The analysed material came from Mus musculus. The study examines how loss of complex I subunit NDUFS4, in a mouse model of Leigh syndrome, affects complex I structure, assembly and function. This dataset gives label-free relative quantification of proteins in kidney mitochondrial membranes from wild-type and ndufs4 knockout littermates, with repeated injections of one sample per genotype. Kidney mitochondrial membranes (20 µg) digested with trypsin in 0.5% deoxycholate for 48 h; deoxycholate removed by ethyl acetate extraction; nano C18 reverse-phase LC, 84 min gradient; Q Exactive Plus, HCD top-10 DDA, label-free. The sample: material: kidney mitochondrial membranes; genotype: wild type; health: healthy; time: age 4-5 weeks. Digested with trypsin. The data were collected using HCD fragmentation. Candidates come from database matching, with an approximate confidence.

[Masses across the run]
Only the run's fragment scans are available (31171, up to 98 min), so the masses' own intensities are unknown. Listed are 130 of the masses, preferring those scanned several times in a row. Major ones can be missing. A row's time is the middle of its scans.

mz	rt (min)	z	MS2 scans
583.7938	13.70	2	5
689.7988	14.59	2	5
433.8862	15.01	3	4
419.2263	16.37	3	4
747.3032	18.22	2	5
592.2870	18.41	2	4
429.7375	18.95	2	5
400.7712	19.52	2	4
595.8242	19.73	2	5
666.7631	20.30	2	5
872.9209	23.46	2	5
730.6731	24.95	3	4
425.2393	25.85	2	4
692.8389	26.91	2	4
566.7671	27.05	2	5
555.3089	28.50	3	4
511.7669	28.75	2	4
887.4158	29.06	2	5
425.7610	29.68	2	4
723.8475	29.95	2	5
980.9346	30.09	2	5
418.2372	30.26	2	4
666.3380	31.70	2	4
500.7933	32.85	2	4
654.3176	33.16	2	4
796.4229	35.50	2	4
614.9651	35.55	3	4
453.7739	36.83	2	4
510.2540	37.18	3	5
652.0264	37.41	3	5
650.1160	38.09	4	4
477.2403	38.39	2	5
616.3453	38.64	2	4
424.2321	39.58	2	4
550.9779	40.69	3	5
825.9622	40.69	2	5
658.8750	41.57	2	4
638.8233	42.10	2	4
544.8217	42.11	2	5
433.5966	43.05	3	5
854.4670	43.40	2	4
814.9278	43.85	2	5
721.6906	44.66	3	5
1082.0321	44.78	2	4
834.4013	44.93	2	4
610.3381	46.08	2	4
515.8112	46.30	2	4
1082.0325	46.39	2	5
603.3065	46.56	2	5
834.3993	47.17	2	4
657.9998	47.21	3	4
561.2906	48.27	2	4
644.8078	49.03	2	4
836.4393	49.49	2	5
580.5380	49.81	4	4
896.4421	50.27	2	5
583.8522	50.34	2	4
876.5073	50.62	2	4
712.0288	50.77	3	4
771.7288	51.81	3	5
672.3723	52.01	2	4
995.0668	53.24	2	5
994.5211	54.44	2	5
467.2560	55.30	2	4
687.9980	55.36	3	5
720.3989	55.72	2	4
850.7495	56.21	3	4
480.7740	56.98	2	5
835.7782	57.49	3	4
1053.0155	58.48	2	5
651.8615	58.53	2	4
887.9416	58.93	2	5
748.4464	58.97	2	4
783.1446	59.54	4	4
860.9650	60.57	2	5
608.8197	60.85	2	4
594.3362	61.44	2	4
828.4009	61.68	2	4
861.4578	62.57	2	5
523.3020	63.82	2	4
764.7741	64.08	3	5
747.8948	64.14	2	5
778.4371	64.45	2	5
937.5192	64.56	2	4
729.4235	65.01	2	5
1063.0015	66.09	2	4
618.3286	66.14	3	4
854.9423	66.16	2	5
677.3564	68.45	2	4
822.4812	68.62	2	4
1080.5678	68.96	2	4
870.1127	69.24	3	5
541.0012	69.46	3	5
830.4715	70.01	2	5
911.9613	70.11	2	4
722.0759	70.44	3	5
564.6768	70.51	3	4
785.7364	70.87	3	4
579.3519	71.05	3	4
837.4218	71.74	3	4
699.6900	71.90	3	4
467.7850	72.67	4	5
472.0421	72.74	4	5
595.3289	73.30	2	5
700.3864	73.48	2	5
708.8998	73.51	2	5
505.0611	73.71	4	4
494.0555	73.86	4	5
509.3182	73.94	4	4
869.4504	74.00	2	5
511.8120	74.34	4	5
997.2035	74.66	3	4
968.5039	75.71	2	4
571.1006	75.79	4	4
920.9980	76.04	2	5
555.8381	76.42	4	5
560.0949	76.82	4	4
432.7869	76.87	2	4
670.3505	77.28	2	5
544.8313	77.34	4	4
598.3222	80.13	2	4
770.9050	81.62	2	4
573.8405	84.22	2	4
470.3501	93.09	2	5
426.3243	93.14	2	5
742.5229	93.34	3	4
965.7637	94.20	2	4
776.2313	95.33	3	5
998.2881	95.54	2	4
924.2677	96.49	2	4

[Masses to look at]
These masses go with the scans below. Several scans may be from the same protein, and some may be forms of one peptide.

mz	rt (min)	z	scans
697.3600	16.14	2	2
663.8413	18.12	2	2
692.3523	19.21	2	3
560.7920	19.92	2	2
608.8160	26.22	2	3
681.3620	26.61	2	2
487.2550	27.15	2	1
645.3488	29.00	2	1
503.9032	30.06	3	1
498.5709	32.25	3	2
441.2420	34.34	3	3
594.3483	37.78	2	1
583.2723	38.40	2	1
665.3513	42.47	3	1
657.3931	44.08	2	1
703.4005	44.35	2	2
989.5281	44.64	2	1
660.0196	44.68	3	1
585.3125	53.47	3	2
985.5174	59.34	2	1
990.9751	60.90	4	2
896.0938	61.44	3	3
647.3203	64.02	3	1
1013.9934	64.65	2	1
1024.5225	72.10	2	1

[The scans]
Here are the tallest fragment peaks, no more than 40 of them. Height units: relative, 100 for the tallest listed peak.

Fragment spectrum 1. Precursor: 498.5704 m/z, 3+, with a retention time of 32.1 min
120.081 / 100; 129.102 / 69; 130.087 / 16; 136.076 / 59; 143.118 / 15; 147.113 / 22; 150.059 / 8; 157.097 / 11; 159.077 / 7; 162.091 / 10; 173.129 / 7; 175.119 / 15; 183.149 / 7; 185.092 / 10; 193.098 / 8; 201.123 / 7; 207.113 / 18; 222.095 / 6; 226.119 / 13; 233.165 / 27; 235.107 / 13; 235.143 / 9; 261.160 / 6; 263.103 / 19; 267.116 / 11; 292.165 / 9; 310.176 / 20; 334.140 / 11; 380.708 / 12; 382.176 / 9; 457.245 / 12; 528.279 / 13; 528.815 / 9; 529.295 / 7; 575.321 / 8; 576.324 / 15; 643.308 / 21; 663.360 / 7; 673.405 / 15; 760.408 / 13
Hits:
1) MYKEEGLN(deam)AFYK | highly likely, 90%
Annotated peaks: 120.081 [imm. F], 129.102 [y1-H2O], 130.087 [y1-NH3], 136.076 [imm. Y], 147.113 [y1], 267.116 [a2], 292.165 [y2-H2O], 310.176 [y2], 334.140 [int(N(deam)AF)], 382.176 [int(AFY)], 457.245 [y3], 528.279 [y4], 643.308 [y5]

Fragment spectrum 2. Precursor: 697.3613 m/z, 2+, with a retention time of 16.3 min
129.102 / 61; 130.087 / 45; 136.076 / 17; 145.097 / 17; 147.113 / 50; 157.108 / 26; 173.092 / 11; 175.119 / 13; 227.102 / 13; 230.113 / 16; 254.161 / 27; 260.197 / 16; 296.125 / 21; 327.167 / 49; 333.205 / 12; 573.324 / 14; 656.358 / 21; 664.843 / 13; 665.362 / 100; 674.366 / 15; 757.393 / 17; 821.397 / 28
Hits:
1) RPPPPEM(ox)PESLK | highly likely, 90%
Annotated peaks: 129.102 [y1-H2O], 130.087 [y1-NH3], 147.113 [y1], 254.161 [b2], 260.197 [y2], 333.205 [b3-H2O], 573.324 [y5], 656.358 [b6-H2O], 665.362 [prec-CH4SO 2+], 674.366 [b6], 821.397 [b7]

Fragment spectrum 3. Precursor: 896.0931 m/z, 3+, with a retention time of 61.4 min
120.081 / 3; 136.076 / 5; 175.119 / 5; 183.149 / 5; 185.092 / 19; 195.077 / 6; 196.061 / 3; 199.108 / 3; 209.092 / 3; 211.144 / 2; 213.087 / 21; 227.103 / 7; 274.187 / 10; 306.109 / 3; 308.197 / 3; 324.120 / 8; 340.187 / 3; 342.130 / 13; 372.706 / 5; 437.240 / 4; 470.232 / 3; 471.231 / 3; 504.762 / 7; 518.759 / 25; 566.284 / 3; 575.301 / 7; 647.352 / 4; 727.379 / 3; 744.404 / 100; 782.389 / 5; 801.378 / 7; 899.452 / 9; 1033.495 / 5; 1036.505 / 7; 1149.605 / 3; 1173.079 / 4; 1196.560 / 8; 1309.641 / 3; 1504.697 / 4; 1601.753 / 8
Hits:
1) DPEPPLEELGYHIYSSDPPFEVR | highly likely, 90%
Annotated peaks: 120.081 [imm. F], 136.076 [imm. Y], 175.119 [y1], 183.149 [int(PL-CO)], 185.092 [a2], 195.077 [b2-H2O], 199.108 [int(PE-CO)], 209.092 [int(PE-H2O)], 211.144 [int(PL)], 213.087 [b2], 227.103 [int(PE)], 274.187 [y2], 308.197 [int(PPL)], 324.120 [b3-H2O], 340.187 [int(PLE)], 342.130 [b3], 372.706 [y6 2+], 437.240 [int(EPPL)], 566.284 [int(PPLEE)], 647.352 [y5], 727.379 [y6-NH3], 744.404 [y6], 782.389 [y20 3+], 1033.495 [y9], 1173.079 [y20 2+], 1196.560 [y10], 1309.641 [y11]

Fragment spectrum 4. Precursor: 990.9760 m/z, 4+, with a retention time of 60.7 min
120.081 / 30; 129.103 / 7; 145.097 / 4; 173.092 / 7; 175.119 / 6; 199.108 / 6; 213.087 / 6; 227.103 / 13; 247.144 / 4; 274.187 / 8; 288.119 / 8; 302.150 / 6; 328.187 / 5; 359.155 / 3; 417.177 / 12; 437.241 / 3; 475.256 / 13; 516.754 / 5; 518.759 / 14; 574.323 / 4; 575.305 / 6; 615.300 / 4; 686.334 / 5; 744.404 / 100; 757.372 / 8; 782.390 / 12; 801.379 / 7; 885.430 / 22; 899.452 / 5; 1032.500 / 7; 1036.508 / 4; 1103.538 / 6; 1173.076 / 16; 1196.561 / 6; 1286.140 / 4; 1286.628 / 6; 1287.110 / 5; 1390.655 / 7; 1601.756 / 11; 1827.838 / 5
Relative to scan 3, this peptide measures about 1274.62 Da heavier. Recurring here: scan 3's y1, y2, y6, y10, y20 2+ and y20 3+.
Hits:
1) KEIEDAAQFATADPEPPLEELGYHIYSSDPPFEVR | highly likely, 90%
Annotated peaks: 120.081 [imm. F], 145.097 [int(AT-CO)], 173.092 [int(AT)], 175.119 [y1], 199.108 [int(PE-CO)], 213.087 [int(DP)], 227.103 [int(PE)], 274.187 [y2], 288.119 [int(TAD)], 359.155 [int(ATAD)], 437.241 [int(EPPL)], 516.754 [b9 2+], 615.300 [b5], 686.334 [b6], 744.404 [y6], 757.372 [b7], 782.390 [y20 3+], 885.430 [b8], 1032.500 [b9], 1103.538 [b10], 1173.076 [y20 2+], 1196.561 [y10], 1390.655 [b13]

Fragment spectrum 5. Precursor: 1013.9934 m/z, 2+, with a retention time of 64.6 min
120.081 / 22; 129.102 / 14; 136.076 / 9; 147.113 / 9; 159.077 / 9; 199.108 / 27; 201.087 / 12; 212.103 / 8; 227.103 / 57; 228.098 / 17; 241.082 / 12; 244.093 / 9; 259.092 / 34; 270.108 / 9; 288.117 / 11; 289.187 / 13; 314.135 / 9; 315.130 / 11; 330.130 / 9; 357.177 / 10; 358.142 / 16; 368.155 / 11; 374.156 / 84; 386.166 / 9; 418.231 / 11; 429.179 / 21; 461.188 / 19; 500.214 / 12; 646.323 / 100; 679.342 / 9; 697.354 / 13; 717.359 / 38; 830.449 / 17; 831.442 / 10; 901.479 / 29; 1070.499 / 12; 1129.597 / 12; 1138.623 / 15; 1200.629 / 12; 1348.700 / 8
Hits:
1) SSASAEFFADIALAPMEAAK | highly likely, 90%
Annotated peaks: 120.081 [imm. F], 129.102 [y1-H2O], 147.113 [y1], 228.098 [b3-H2O], 270.108 [int(SAE-H2O)], 288.117 [int(SAE)], 289.187 [y3], 315.130 [b4-H2O], 358.142 [int(PME)], 386.166 [b5-H2O], 418.231 [y4], 429.179 [int(APME)], 500.214 [int(PMEAA)], 646.323 [y6], 717.359 [y7], 830.449 [y8], 901.479 [y9], 1129.597 [y11], 1200.629 [y12]

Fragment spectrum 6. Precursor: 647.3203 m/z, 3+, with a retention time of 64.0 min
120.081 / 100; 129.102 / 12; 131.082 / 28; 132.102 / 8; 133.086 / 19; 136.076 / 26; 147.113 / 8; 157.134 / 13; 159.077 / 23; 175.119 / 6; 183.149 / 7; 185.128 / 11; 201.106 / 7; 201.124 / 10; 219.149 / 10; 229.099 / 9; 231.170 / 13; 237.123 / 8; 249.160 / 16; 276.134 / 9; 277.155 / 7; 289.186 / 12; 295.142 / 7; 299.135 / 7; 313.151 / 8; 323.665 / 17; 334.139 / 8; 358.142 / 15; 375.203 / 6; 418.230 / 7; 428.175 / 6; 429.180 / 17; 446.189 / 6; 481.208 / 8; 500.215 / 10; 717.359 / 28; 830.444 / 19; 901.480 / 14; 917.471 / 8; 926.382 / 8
Compared with scan 5, the neutral mass is about 87.03 Da lighter. Recurring here: that scan's y1, y3, y4, y7, y8 and y9.
Hits:
1) SASAEFFADIALAPMEAAK | almost certain, 99%
Annotated peaks: 120.081 [imm. F], 129.102 [y1-H2O], 131.082 [a2], 147.113 [y1], 157.134 [int(IA-CO)], 159.077 [b2], 185.128 [int(IA)], 201.106 [y4-NH3 2+], 201.124 [y2-NH3], 229.099 [int(PM)], 289.186 [y3], 295.142 [int(FF)], 299.135 [b4-H2O], 323.665 [y6 2+], 334.139 [int(FAD)], 358.142 [int(PME)], 418.230 [y4], 428.175 [b5-H2O], 429.180 [int(APME)], 446.189 [b5], 481.208 [int(FFAD)], 500.215 [int(PMEAA)], 717.359 [y7], 830.444 [y8], 901.480 [y9], 926.382 [b9]

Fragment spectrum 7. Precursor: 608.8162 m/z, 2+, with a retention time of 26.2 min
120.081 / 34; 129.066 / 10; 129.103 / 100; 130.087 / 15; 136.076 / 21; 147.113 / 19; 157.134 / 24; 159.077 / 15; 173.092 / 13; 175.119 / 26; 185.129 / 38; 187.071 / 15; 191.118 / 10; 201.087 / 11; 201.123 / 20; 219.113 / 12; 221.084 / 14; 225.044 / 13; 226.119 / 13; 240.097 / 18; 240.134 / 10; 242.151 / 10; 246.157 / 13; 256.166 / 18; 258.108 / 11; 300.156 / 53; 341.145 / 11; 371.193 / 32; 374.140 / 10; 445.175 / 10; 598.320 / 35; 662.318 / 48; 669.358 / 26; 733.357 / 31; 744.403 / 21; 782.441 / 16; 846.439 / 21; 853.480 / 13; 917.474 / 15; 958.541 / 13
Hits:
1) ADIALAPM(ox)EAAK | almost certain, 99%
Annotated peaks: 129.103 [y1-H2O], 130.087 [y1-NH3], 147.113 [y1], 159.077 [a2], 187.071 [b2], 201.123 [y2-NH3], 256.166 [int(ALA)], 300.156 [b3], 371.193 [b4], 374.140 [int(PM(ox)E)], 445.175 [int(APM(ox)E)], 598.320 [y6-CH4SO], 662.318 [y6], 669.358 [y7-CH4SO], 733.357 [y7], 782.441 [y8-CH4SO], 846.439 [y8], 853.480 [y9-CH4SO], 917.474 [y9]

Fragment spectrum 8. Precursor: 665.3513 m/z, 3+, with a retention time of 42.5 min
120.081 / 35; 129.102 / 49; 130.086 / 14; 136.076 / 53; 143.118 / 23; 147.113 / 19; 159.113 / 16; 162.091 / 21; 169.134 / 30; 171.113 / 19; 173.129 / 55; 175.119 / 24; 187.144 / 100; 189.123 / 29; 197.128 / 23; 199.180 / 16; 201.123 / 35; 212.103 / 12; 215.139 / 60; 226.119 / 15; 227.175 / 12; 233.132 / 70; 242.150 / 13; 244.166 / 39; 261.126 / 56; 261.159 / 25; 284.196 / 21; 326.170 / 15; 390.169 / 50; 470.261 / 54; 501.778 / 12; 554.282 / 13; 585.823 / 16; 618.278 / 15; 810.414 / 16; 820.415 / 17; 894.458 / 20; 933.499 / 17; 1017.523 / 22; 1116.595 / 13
Hits:
1) M(ox)LEIDPQKVNIHGGAVSLG | more likely than not, 80%
Annotated peaks: 171.113 [y2-H2O], 189.123 [y2], 197.128 [b2-CH4SO], 233.132 [a2], 261.126 [b2], 326.170 [b3-CH4SO], 390.169 [b3], 554.282 [b5-CH4SO], 618.278 [b5], 810.414 [b15 2+], 894.458 [b17-H2O 2+]

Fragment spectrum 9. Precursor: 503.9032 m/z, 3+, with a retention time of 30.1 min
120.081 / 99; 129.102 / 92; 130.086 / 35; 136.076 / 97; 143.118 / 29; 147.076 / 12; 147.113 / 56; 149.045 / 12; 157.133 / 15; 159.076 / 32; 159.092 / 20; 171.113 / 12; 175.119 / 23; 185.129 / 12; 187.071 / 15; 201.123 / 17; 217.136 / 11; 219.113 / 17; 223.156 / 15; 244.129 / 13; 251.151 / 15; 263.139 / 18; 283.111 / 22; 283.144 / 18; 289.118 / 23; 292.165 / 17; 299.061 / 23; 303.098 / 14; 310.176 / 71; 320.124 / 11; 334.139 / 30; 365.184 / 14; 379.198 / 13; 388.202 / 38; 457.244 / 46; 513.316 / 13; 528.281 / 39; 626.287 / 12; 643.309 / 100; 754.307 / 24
Compared with scan 1, this peptide measures about 16.00 Da heavier. Recurring here: scan 1's y1, y2, y3, y4 and y5.
Hits:
1) M(ox)YKEEGLN(deam)AFYK | almost certain, 99%
Annotated peaks: 120.081 [imm. F], 129.102 [y1-H2O], 130.086 [y1-NH3], 136.076 [imm. Y], 143.118 [int(GL-CO)], 147.076 [y2-NH3 2+], 147.113 [y1], 159.076 [int(EG-CO)], 171.113 [int(GL)], 187.071 [int(EG)], 219.113 [int(AF)], 283.111 [a2], 292.165 [y2-H2O], 310.176 [y2], 334.139 [int(N(deam)AF)], 457.244 [y3], 528.281 [y4], 626.287 [y5-NH3], 643.309 [y5], 754.307 [b6]

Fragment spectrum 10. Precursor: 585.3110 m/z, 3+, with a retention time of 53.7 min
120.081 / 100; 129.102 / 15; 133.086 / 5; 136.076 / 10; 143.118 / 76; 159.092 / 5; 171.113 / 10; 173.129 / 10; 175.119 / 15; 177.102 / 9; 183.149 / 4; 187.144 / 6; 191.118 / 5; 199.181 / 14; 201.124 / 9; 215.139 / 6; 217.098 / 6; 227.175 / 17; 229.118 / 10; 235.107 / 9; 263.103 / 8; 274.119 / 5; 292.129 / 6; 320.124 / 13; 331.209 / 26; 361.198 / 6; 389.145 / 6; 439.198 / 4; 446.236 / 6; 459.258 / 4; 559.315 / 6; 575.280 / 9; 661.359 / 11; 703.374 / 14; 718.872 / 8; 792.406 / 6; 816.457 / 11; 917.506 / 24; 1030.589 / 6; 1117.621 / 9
Hits:
1) GIFN(deam)GFSITLKEDGVR | almost certain, 99%
Annotated peaks: 120.081 [imm. F], 143.118 [a2], 171.113 [b2], 173.129 [int(SI-CO)], 175.119 [y1], 187.144 [int(IT-CO)], 201.124 [int(SI)], 215.139 [int(IT)], 217.098 [int(FS-H2O)], 235.107 [int(FS)], 263.103 [int(FN(deam))], 274.119 [int(GFS-H2O)], 292.129 [int(GFS)], 320.124 [int(FN(deam)G)], 331.209 [y3], 446.236 [y4], 459.258 [y8 2+], 559.315 [y10 2+], 575.280 [y5], 661.359 [y12 2+], 703.374 [y6], 718.872 [y13 2+], 792.406 [y14 2+], 816.457 [y7], 917.506 [y8], 1030.589 [y9], 1117.621 [y10]

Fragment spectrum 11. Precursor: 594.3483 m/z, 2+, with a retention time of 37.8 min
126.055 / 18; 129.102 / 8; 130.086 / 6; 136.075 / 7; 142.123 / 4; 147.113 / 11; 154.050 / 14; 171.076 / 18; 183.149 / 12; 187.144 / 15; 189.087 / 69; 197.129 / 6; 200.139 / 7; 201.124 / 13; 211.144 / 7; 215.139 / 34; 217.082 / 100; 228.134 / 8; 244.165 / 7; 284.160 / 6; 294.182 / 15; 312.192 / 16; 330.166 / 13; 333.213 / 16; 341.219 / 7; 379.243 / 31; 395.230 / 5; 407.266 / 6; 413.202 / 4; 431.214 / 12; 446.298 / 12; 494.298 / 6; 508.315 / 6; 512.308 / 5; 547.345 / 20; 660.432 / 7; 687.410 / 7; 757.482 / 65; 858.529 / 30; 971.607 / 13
Hits:
1) SEITPITISVK | almost certain, 99%
Annotated peaks: 129.102 [y1-H2O], 130.086 [y1-NH3], 147.113 [y1], 183.149 [int(PI-CO)], 187.144 [int(IT-CO)], 189.087 [a2], 197.129 [int(IT-H2O)], 201.124 [int(IS)], 211.144 [int(PI)], 215.139 [int(IT)], 217.082 [b2], 294.182 [int(ITP-H2O)], 312.192 [int(ITP)], 330.166 [b3], 333.213 [y3], 379.243 [y7 2+], 413.202 [b4-H2O], 431.214 [b4], 446.298 [y4], 512.308 [int(PITIS)], 547.345 [y5], 660.432 [y6], 757.482 [y7], 858.529 [y8], 971.607 [y9]

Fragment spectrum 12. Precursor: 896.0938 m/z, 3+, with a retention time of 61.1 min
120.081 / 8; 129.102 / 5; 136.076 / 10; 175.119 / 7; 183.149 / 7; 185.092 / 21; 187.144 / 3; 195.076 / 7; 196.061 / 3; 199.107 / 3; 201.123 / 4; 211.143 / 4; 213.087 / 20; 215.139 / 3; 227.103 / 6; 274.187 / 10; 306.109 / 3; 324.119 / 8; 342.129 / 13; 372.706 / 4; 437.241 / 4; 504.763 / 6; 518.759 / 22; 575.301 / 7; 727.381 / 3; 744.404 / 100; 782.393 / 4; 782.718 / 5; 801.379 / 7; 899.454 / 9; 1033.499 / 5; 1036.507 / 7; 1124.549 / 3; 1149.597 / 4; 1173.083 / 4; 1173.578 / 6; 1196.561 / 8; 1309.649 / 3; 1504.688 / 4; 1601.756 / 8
Same precursor as scan 3 and at about the same time. Shared peaks include that scan's y1, y2, y6, y6 2+, y9, y10, y11 and y20 2+.
Hits:
1) DPEPPLEELGYHIYSSDPPFEVR | highly likely, 90%
Annotated peaks: 120.081 [imm. F], 136.076 [imm. Y], 175.119 [y1], 183.149 [int(PL-CO)], 185.092 [a2], 195.076 [b2-H2O], 199.107 [int(PE-CO)], 211.143 [int(PL)], 213.087 [b2], 227.103 [int(PE)], 274.187 [y2], 324.119 [b3-H2O], 342.129 [b3], 372.706 [y6 2+], 437.241 [int(EPPL)], 727.381 [y6-NH3], 744.404 [y6], 1033.499 [y9], 1124.549 [y19 2+], 1173.083 [y20 2+], 1173.578 [y20 2+ iso1], 1196.561 [y10], 1309.649 [y11]

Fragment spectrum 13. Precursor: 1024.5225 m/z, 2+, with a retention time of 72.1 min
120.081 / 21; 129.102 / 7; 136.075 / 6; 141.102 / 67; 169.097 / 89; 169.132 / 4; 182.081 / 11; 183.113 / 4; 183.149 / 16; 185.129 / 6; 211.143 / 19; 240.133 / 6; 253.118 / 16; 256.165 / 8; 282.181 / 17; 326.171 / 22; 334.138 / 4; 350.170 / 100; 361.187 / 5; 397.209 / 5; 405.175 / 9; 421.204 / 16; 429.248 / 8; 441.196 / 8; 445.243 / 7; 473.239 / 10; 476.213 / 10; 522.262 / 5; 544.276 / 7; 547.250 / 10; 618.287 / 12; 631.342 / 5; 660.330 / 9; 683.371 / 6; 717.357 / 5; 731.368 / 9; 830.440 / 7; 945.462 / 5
Hits:
1) IAAFADAAVDPIDFPLAPAY | almost certain, 99%
Annotated peaks: 120.081 [imm. F], 136.075 [imm. Y], 182.081 [y1], 185.129 [b2], 240.133 [int(APA)], 253.118 [y2], 256.165 [b3], 282.181 [int(PLA)], 326.171 [int(DPI)], 334.138 [int(FAD)], 350.170 [y3], 361.187 [int(AAFA)], 405.175 [int(AFAD)], 421.204 [y4], 429.248 [int(FPLA)], 441.196 [int(DPID)], 473.239 [int(PIDF)], 631.342 [y6], 660.330 [b7], 683.371 [int(PIDFPL)], 731.368 [b8], 830.440 [b9], 945.462 [b10]

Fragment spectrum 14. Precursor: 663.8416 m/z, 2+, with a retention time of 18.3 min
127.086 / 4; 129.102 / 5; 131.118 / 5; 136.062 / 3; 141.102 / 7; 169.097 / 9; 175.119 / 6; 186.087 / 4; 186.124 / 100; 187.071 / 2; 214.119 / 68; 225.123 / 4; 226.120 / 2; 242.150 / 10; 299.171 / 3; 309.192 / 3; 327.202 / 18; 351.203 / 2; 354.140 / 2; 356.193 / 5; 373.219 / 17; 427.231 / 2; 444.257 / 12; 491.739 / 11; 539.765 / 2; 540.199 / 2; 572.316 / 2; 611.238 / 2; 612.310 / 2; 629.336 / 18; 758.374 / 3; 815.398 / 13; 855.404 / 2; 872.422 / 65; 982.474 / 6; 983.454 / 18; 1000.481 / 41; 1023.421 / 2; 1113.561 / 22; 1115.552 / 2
Hits:
1) NVIQGGEGQAPTR | almost certain, 99%
Annotated peaks: 141.102 [int(AP-CO)], 169.097 [int(AP)], 175.119 [y1], 186.087 [int(QG)], 186.124 [a2], 187.071 [int(GE)], 214.119 [b2], 242.150 [int(IQ)], 299.171 [int(IQG)], 309.192 [b3-H2O], 327.202 [b3], 356.193 [y3-NH3], 373.219 [y3], 427.231 [y4-NH3], 444.257 [y4], 491.739 [y10-H2O 2+], 572.316 [y5], 612.310 [y6-NH3], 629.336 [y6], 758.374 [y7], 815.398 [y8], 872.422 [y9], 982.474 [y10-H2O], 983.454 [y10-NH3], 1000.481 [y10], 1113.561 [y11]

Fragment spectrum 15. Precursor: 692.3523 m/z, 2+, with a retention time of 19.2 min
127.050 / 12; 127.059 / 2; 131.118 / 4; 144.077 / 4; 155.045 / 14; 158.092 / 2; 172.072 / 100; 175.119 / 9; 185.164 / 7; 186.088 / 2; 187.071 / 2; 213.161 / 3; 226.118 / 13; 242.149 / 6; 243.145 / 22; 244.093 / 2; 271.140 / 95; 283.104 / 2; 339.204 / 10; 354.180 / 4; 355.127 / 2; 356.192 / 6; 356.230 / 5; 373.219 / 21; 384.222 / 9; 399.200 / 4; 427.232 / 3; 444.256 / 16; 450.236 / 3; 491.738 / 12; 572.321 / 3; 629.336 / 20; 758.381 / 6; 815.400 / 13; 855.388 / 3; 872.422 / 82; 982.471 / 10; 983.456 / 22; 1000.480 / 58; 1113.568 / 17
Against scan 14, the neutral mass is about 57.02 Da heavier. The peaks in common include that scan's y4, y5, y6, y7, y8, y9, y10 and y11. Moved by the same mass: scan 14's b2 to 271.140 (b3 here), b3 to 384.222 (b4 here).
Hits:
1) GNVIQGGEGQAPTR | almost certain, 99%
Annotated peaks: 144.077 [a2], 155.045 [b2-NH3], 158.092 [y1-NH3], 172.072 [b2], 175.119 [y1], 185.164 [int(VI-CO)], 186.088 [int(QG)], 187.071 [int(GE)], 213.161 [int(VI)], 242.149 [int(IQ)], 243.145 [a3], 244.093 [int(GGE)], 271.140 [b3], 354.180 [int(GQAP)], 356.192 [y3-NH3], 356.230 [a4], 373.219 [y3], 384.222 [b4], 399.200 [y8-H2O 2+], 427.232 [y4-NH3], 444.256 [y4], 491.738 [y10-H2O 2+], 572.321 [y5], 629.336 [y6], 758.381 [y7], 815.400 [y8], 855.388 [y9-NH3], 872.422 [y9], 982.471 [y10-H2O], 983.456 [y10-NH3], 1000.480 [y10], 1113.568 [y11]

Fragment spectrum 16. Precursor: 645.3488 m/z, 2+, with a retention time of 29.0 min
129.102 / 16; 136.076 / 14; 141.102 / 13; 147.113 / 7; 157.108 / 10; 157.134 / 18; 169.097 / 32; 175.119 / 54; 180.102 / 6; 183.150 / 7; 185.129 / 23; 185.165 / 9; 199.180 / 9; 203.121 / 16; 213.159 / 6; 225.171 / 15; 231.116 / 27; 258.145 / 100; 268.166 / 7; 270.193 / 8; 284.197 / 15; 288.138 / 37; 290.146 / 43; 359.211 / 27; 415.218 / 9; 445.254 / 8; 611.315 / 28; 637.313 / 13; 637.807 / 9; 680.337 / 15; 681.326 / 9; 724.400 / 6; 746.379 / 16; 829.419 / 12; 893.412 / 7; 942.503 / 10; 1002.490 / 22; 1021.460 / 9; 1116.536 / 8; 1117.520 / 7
Hits:
1) ALVLM(ox)TAEAAQR | almost certain, 99%
Annotated peaks: 157.108 [y1-H2O], 157.134 [a2], 175.119 [y1], 185.129 [b2], 284.197 [b3], 445.254 [y4], 746.379 [y7], 829.419 [y8-CH4SO], 893.412 [y8], 942.503 [y9-CH4SO]

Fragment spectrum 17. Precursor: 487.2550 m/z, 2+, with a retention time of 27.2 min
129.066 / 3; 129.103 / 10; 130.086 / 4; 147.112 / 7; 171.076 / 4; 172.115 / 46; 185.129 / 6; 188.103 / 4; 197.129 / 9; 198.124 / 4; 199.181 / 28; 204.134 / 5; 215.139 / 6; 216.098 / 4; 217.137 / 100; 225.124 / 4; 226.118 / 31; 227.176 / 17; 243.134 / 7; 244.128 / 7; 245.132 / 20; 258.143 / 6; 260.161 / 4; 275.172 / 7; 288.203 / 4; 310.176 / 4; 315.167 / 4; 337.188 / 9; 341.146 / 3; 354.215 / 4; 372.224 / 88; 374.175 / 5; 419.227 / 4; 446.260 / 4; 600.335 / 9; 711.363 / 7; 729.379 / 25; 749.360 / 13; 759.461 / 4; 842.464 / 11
Hits:
1) MLEIDPQK | almost certain, 99%
Annotated peaks: 129.103 [y1-H2O], 130.086 [y1-NH3], 147.112 [y1], 198.124 [int(PQ-CO)], 215.139 [int(LE-CO)], 217.137 [a2], 225.124 [int(LE-H2O)], 226.118 [int(PQ)], 243.134 [int(LE)], 244.128 [y4 2+], 245.132 [b2], 258.143 [y2-NH3], 275.172 [y2], 341.146 [int(DPQ)], 354.215 [y3-H2O], 372.224 [y3], 374.175 [b3], 600.335 [y5], 711.363 [y6-H2O], 729.379 [y6], 842.464 [y7]

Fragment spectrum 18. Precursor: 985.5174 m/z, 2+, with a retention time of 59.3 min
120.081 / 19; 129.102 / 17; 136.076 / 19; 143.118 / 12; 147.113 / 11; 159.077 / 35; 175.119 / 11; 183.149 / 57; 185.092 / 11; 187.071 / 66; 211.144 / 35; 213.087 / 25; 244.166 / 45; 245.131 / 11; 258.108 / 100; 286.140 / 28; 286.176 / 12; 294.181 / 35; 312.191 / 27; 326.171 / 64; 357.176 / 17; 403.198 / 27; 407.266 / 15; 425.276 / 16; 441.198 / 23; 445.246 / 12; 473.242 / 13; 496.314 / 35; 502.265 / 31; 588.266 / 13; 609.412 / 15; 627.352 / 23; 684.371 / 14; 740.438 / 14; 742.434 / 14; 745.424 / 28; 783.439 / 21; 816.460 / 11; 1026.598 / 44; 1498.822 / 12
Hits:
1) DAAVDPIDFPLAPAYAVPK | almost certain, 99%
Annotated peaks: 120.081 [imm. F], 129.102 [y1-H2O], 136.076 [imm. Y], 147.113 [y1], 159.077 [a2], 187.071 [b2], 244.166 [y2], 258.108 [b3], 286.140 [int(AVD)], 326.171 [int(DPI)], 357.176 [b4], 403.198 [int(APAY)], 441.198 [int(DPID)], 473.242 [int(PIDF)], 502.265 [int(PAYAV)], 745.424 [y7], 816.460 [y8], 1026.598 [y10], 1498.822 [y14]

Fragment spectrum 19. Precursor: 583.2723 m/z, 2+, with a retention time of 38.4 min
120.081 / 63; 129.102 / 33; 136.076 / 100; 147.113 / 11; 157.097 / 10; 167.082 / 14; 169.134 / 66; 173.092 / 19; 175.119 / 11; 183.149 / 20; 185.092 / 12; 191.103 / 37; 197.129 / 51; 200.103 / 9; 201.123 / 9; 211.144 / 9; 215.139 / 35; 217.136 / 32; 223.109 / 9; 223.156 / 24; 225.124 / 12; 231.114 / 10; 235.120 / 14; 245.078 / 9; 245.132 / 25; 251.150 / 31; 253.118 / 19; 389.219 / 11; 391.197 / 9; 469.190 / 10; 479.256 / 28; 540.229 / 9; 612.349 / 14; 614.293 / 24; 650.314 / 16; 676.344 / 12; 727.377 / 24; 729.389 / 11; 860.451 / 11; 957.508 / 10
Hits:
1) EIEDAAQFATA | about even, 60%
Annotated peaks: 120.081 [imm. F], 173.092 [y2-H2O], 191.103 [y2], 215.139 [a2], 225.124 [b2-H2O], 391.197 [y4-H2O], 469.190 [b4-H2O], 540.229 [b5-H2O]

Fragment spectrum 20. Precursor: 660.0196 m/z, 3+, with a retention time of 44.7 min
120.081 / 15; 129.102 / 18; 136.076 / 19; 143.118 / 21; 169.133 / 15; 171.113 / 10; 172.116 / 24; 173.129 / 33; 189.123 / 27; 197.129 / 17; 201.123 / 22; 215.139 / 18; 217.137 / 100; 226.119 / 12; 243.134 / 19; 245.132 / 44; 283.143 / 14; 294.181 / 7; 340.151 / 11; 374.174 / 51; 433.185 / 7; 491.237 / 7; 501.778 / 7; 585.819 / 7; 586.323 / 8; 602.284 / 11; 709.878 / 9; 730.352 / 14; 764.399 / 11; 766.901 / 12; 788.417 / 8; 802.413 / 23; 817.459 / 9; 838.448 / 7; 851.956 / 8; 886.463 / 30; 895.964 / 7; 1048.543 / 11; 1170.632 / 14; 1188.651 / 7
Hits:
1) MLEIDPQKVNIHGGAVSLG | highly likely, 90%
Annotated peaks: 171.113 [y2-H2O], 173.129 [int(SL-CO)], 189.123 [y2], 201.123 [int(SL)], 215.139 [int(LE-CO)], 217.137 [a2], 226.119 [int(PQ)], 243.134 [int(LE)], 245.132 [b2], 374.174 [b3], 602.284 [b5], 709.878 [b12 2+], 766.901 [b14 2+], 802.413 [b15 2+], 851.956 [b16 2+], 886.463 [b17-H2O 2+]

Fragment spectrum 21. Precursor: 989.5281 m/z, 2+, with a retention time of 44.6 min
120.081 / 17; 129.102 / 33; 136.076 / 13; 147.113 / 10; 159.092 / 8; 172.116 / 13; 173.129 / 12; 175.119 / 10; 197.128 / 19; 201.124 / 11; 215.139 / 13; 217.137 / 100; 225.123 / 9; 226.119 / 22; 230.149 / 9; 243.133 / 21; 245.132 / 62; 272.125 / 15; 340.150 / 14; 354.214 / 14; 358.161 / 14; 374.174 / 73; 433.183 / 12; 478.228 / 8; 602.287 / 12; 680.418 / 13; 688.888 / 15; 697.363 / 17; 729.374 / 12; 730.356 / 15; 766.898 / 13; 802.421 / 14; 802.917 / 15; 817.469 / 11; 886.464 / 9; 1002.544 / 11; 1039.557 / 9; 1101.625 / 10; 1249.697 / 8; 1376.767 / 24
The same neutral mass as scan 20, in a different charge state and at about the same time. The peaks in common include scan 20's b2, b3, b5, b14 2+ and b15 2+.
Hits:
1) MLEIDPQKVNIHGGAVSLG | more likely than not, 80%
Annotated peaks: 173.129 [int(SL-CO)], 201.124 [int(SL)], 215.139 [int(LE-CO)], 217.137 [a2], 225.123 [int(LE-H2O)], 226.119 [int(PQ)], 243.133 [int(LE)], 245.132 [b2], 340.150 [int(EID-H2O)], 354.214 [int(PQK)], 358.161 [int(EID)], 374.174 [b3], 602.287 [b5], 688.888 [y14 2+], 697.363 [y8], 766.898 [b14 2+], 802.421 [b15 2+], 802.917 [b15 2+ iso1], 886.464 [b17-H2O 2+], 1376.767 [y14]

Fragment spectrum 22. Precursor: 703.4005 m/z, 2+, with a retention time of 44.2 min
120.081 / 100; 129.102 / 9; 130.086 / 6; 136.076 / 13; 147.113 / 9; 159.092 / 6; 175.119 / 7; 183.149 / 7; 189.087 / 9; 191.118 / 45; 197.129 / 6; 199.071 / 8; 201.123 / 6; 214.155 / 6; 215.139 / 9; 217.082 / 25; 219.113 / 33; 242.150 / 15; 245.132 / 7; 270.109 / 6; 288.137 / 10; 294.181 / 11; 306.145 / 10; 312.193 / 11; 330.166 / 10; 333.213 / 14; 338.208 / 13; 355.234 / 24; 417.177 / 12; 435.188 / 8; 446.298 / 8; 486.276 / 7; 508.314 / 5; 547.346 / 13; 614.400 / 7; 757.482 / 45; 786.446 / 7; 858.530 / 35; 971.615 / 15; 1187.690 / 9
Compared with scan 11, the neutral mass is about 218.10 Da heavier. Shared peaks include scan 11's y1, y3, y4, y5, y7, y8 and y9. Shifted by that mass: that scan's b2 to 435.188 (b4 here).
Hits:
1) FASEITPITISVK | almost certain, 99%
Annotated peaks: 120.081 [imm. F], 129.102 [y1-H2O], 130.086 [y1-NH3], 147.113 [y1], 189.087 [int(SE-CO)], 191.118 [a2], 197.129 [int(IT-H2O)], 199.071 [int(SE-H2O)], 201.123 [int(IS)], 215.139 [int(IT)], 217.082 [int(SE)], 219.113 [b2], 288.137 [b3-H2O], 294.181 [int(ITP-H2O)], 306.145 [b3], 312.193 [int(ITP)], 330.166 [int(SEI)], 333.213 [y3], 417.177 [b4-H2O], 435.188 [b4], 446.298 [y4], 547.346 [y5], 757.482 [y7], 858.530 [y8], 971.615 [y9], 1187.690 [y11]

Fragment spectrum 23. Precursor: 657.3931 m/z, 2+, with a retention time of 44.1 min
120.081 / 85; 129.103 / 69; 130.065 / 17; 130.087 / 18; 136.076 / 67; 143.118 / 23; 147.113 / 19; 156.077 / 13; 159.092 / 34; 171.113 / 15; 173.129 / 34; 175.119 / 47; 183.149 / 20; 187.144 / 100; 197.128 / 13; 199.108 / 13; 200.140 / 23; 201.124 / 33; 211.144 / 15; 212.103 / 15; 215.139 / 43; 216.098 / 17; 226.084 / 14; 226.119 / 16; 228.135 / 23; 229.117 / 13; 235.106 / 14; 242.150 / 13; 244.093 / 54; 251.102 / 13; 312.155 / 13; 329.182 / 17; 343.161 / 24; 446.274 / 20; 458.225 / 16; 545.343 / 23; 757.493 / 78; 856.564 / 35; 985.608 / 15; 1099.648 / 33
Hits:
1) TLNEVVIVSAIR | almost certain, 99%
Annotated peaks: 175.119 [y1], 187.144 [a2], 197.128 [b2-H2O], 215.139 [b2], 312.155 [b3-NH3], 329.182 [b3], 343.161 [int(NEV)], 446.274 [y4], 458.225 [b4], 545.343 [y5], 757.493 [y7], 856.564 [y8], 985.608 [y9], 1099.648 [y10]

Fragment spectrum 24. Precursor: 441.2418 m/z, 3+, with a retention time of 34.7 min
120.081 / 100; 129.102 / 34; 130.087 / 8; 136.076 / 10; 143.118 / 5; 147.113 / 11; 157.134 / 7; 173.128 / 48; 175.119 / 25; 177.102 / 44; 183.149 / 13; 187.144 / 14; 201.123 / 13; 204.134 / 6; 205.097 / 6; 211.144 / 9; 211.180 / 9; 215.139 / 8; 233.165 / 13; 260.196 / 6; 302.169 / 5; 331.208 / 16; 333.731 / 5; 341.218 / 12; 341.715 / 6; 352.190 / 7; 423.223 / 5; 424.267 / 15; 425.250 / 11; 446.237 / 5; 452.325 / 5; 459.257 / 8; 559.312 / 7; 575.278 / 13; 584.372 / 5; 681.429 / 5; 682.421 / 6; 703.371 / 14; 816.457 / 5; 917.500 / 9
Relative to scan 10, the neutral mass is about 432.21 Da lighter. The peaks in common include that scan's y3, y4, y5, y6, y7, y8, y8 2+ and y10 2+.
Hits:
1) GFSITLKEDGVR | almost certain, 99%
Annotated peaks: 120.081 [imm. F], 173.128 [int(SI-CO)], 175.119 [y1], 177.102 [a2], 187.144 [int(IT-CO)], 201.123 [int(SI)], 205.097 [b2], 215.139 [int(IT)], 302.169 [int(SIT)], 331.208 [y3], 352.190 [y6 2+], 446.237 [y4], 459.257 [y8 2+], 559.312 [y10 2+], 575.278 [y5], 703.371 [y6], 816.457 [y7], 917.500 [y8]

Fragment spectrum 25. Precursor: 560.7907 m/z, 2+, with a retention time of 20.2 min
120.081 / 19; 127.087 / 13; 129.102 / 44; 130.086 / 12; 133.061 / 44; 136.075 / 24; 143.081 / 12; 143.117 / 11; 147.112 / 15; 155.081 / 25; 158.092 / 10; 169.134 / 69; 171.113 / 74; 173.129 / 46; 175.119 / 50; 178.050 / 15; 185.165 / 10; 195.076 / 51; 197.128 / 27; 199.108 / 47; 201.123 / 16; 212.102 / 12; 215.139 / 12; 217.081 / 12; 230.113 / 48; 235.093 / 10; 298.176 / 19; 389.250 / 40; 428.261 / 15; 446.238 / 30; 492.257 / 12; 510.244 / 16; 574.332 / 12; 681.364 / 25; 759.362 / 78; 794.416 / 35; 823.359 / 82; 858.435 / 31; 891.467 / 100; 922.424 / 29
Hits:
1) TQPGYANTLR | almost certain, 99%
Annotated peaks: 136.075 [imm. Y], 158.092 [y1-NH3], 175.119 [y1], 212.102 [b2-H2O], 230.113 [b2], 389.250 [y3], 446.238 [y8 2+], 574.332 [y5], 794.416 [y7], 891.467 [y8]

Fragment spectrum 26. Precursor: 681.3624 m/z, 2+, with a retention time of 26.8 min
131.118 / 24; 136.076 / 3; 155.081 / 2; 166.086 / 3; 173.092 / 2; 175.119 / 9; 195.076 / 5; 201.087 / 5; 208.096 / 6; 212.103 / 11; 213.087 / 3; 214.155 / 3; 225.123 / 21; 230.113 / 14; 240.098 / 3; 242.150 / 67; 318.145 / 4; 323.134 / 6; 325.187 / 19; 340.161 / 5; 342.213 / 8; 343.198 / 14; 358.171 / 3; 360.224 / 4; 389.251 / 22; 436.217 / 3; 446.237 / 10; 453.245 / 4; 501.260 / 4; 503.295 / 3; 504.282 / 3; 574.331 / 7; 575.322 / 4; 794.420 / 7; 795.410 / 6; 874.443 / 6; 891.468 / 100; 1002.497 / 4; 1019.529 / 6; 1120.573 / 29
Compared with scan 25, the neutral mass is about 241.14 Da heavier. Recurring here: scan 25's y1, y3, y5, y7, y8 and y8 2+.
Hits:
1) IQTQPGYANTLR | almost certain, 99%
Annotated peaks: 136.076 [imm. Y], 155.081 [int(PG)], 175.119 [y1], 212.103 [int(QT-H2O)], 214.155 [a2], 225.123 [b2-NH3], 230.113 [int(QT)], 242.150 [b2], 318.145 [int(PGY)], 325.187 [b3-H2O], 340.161 [int(QTQ-H2O)], 343.198 [b3], 358.171 [int(QTQ)], 389.251 [y3], 446.237 [y8 2+], 453.245 [b4-H2O], 501.260 [y9-H2O 2+], 503.295 [y4], 574.331 [y5], 794.420 [y7], 874.443 [y8-NH3], 891.468 [y8], 1002.497 [y9-NH3], 1019.529 [y9], 1120.573 [y10]

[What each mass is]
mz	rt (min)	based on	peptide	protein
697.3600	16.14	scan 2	RPPPPEM(ox)PESLK	Slc25a3
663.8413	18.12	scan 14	NVIQGGEGQAPTR	Acat1
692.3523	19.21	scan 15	GNVIQGGEGQAPTR	Acat1
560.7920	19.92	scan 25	TQPGYANTLR	Slc25a3
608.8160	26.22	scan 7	ADIALAPM(ox)EAAK	Slc25a3
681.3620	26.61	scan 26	IQTQPGYANTLR	Slc25a3
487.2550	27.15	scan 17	MLEIDPQK	Acat1
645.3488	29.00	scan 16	ALVLM(ox)TAEAAQR	Acat1
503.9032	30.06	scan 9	M(ox)YKEEGLN(deam)AFYK	Slc25a3
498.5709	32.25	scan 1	MYKEEGLN(deam)AFYK	Slc25a3
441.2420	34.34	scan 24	GFSITLKEDGVR	Slc25a3
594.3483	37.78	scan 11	SEITPITISVK	Acat1
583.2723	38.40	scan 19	EIEDAAQFATA (uncertain)	Pdha1, if the peptide is right
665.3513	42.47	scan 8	M(ox)LEIDPQKVNIHGGAVSLG (uncertain)	Acat1, if the peptide is right
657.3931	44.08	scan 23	TLNEVVIVSAIR	Acat1
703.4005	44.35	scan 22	FASEITPITISVK	Acat1
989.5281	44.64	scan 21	MLEIDPQKVNIHGGAVSLG (uncertain)	Acat1, if the peptide is right
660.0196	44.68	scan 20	MLEIDPQKVNIHGGAVSLG	Acat1
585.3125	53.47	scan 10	GIFN(deam)GFSITLKEDGVR	Slc25a3
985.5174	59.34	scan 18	DAAVDPIDFPLAPAYAVPK	Acat1
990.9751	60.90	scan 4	KEIEDAAQFATADPEPPLEELGYHIYSSDPPFEVR	Pdha1
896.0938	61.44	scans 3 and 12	DPEPPLEELGYHIYSSDPPFEVR	Pdha1
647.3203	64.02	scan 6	SASAEFFADIALAPMEAAK	Slc25a3
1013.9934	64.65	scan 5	SSASAEFFADIALAPMEAAK	Slc25a3
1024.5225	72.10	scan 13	IAAFADAAVDPIDFPLAPAY	Acat1

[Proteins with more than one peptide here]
- Scans 1, 2, 5, 6, 7, 9, 10, 24, 25 and 26: 9 peptides of Solute carrier family 25 member 3 (Slc25a3, Q8VEM8). These scans cover residues 97-112, 163-182, 185-196, 202-213 and 339-350 of its 357 residues.
- Scans 3, 4 and 12: 2 peptides of Pyruvate dehydrogenase E1 component subunit alpha, somatic form, mitochondrial (Pdha1, P35486). These scans cover residues 344-378 of its 390 residues. Scan 19 may belong here too.
- Scans 11, 13, 14, 15, 16, 17, 18, 20, 22 and 23: 10 peptides of Acetyl-CoA acetyltransferase, mitochondrial (Acat1, Q8QZT1). These scans cover residues 35-46, 89-102, 228-240, 289-300, 309-332 and 363-381 of its 424 residues. Scans 8 and 21 may belong here too.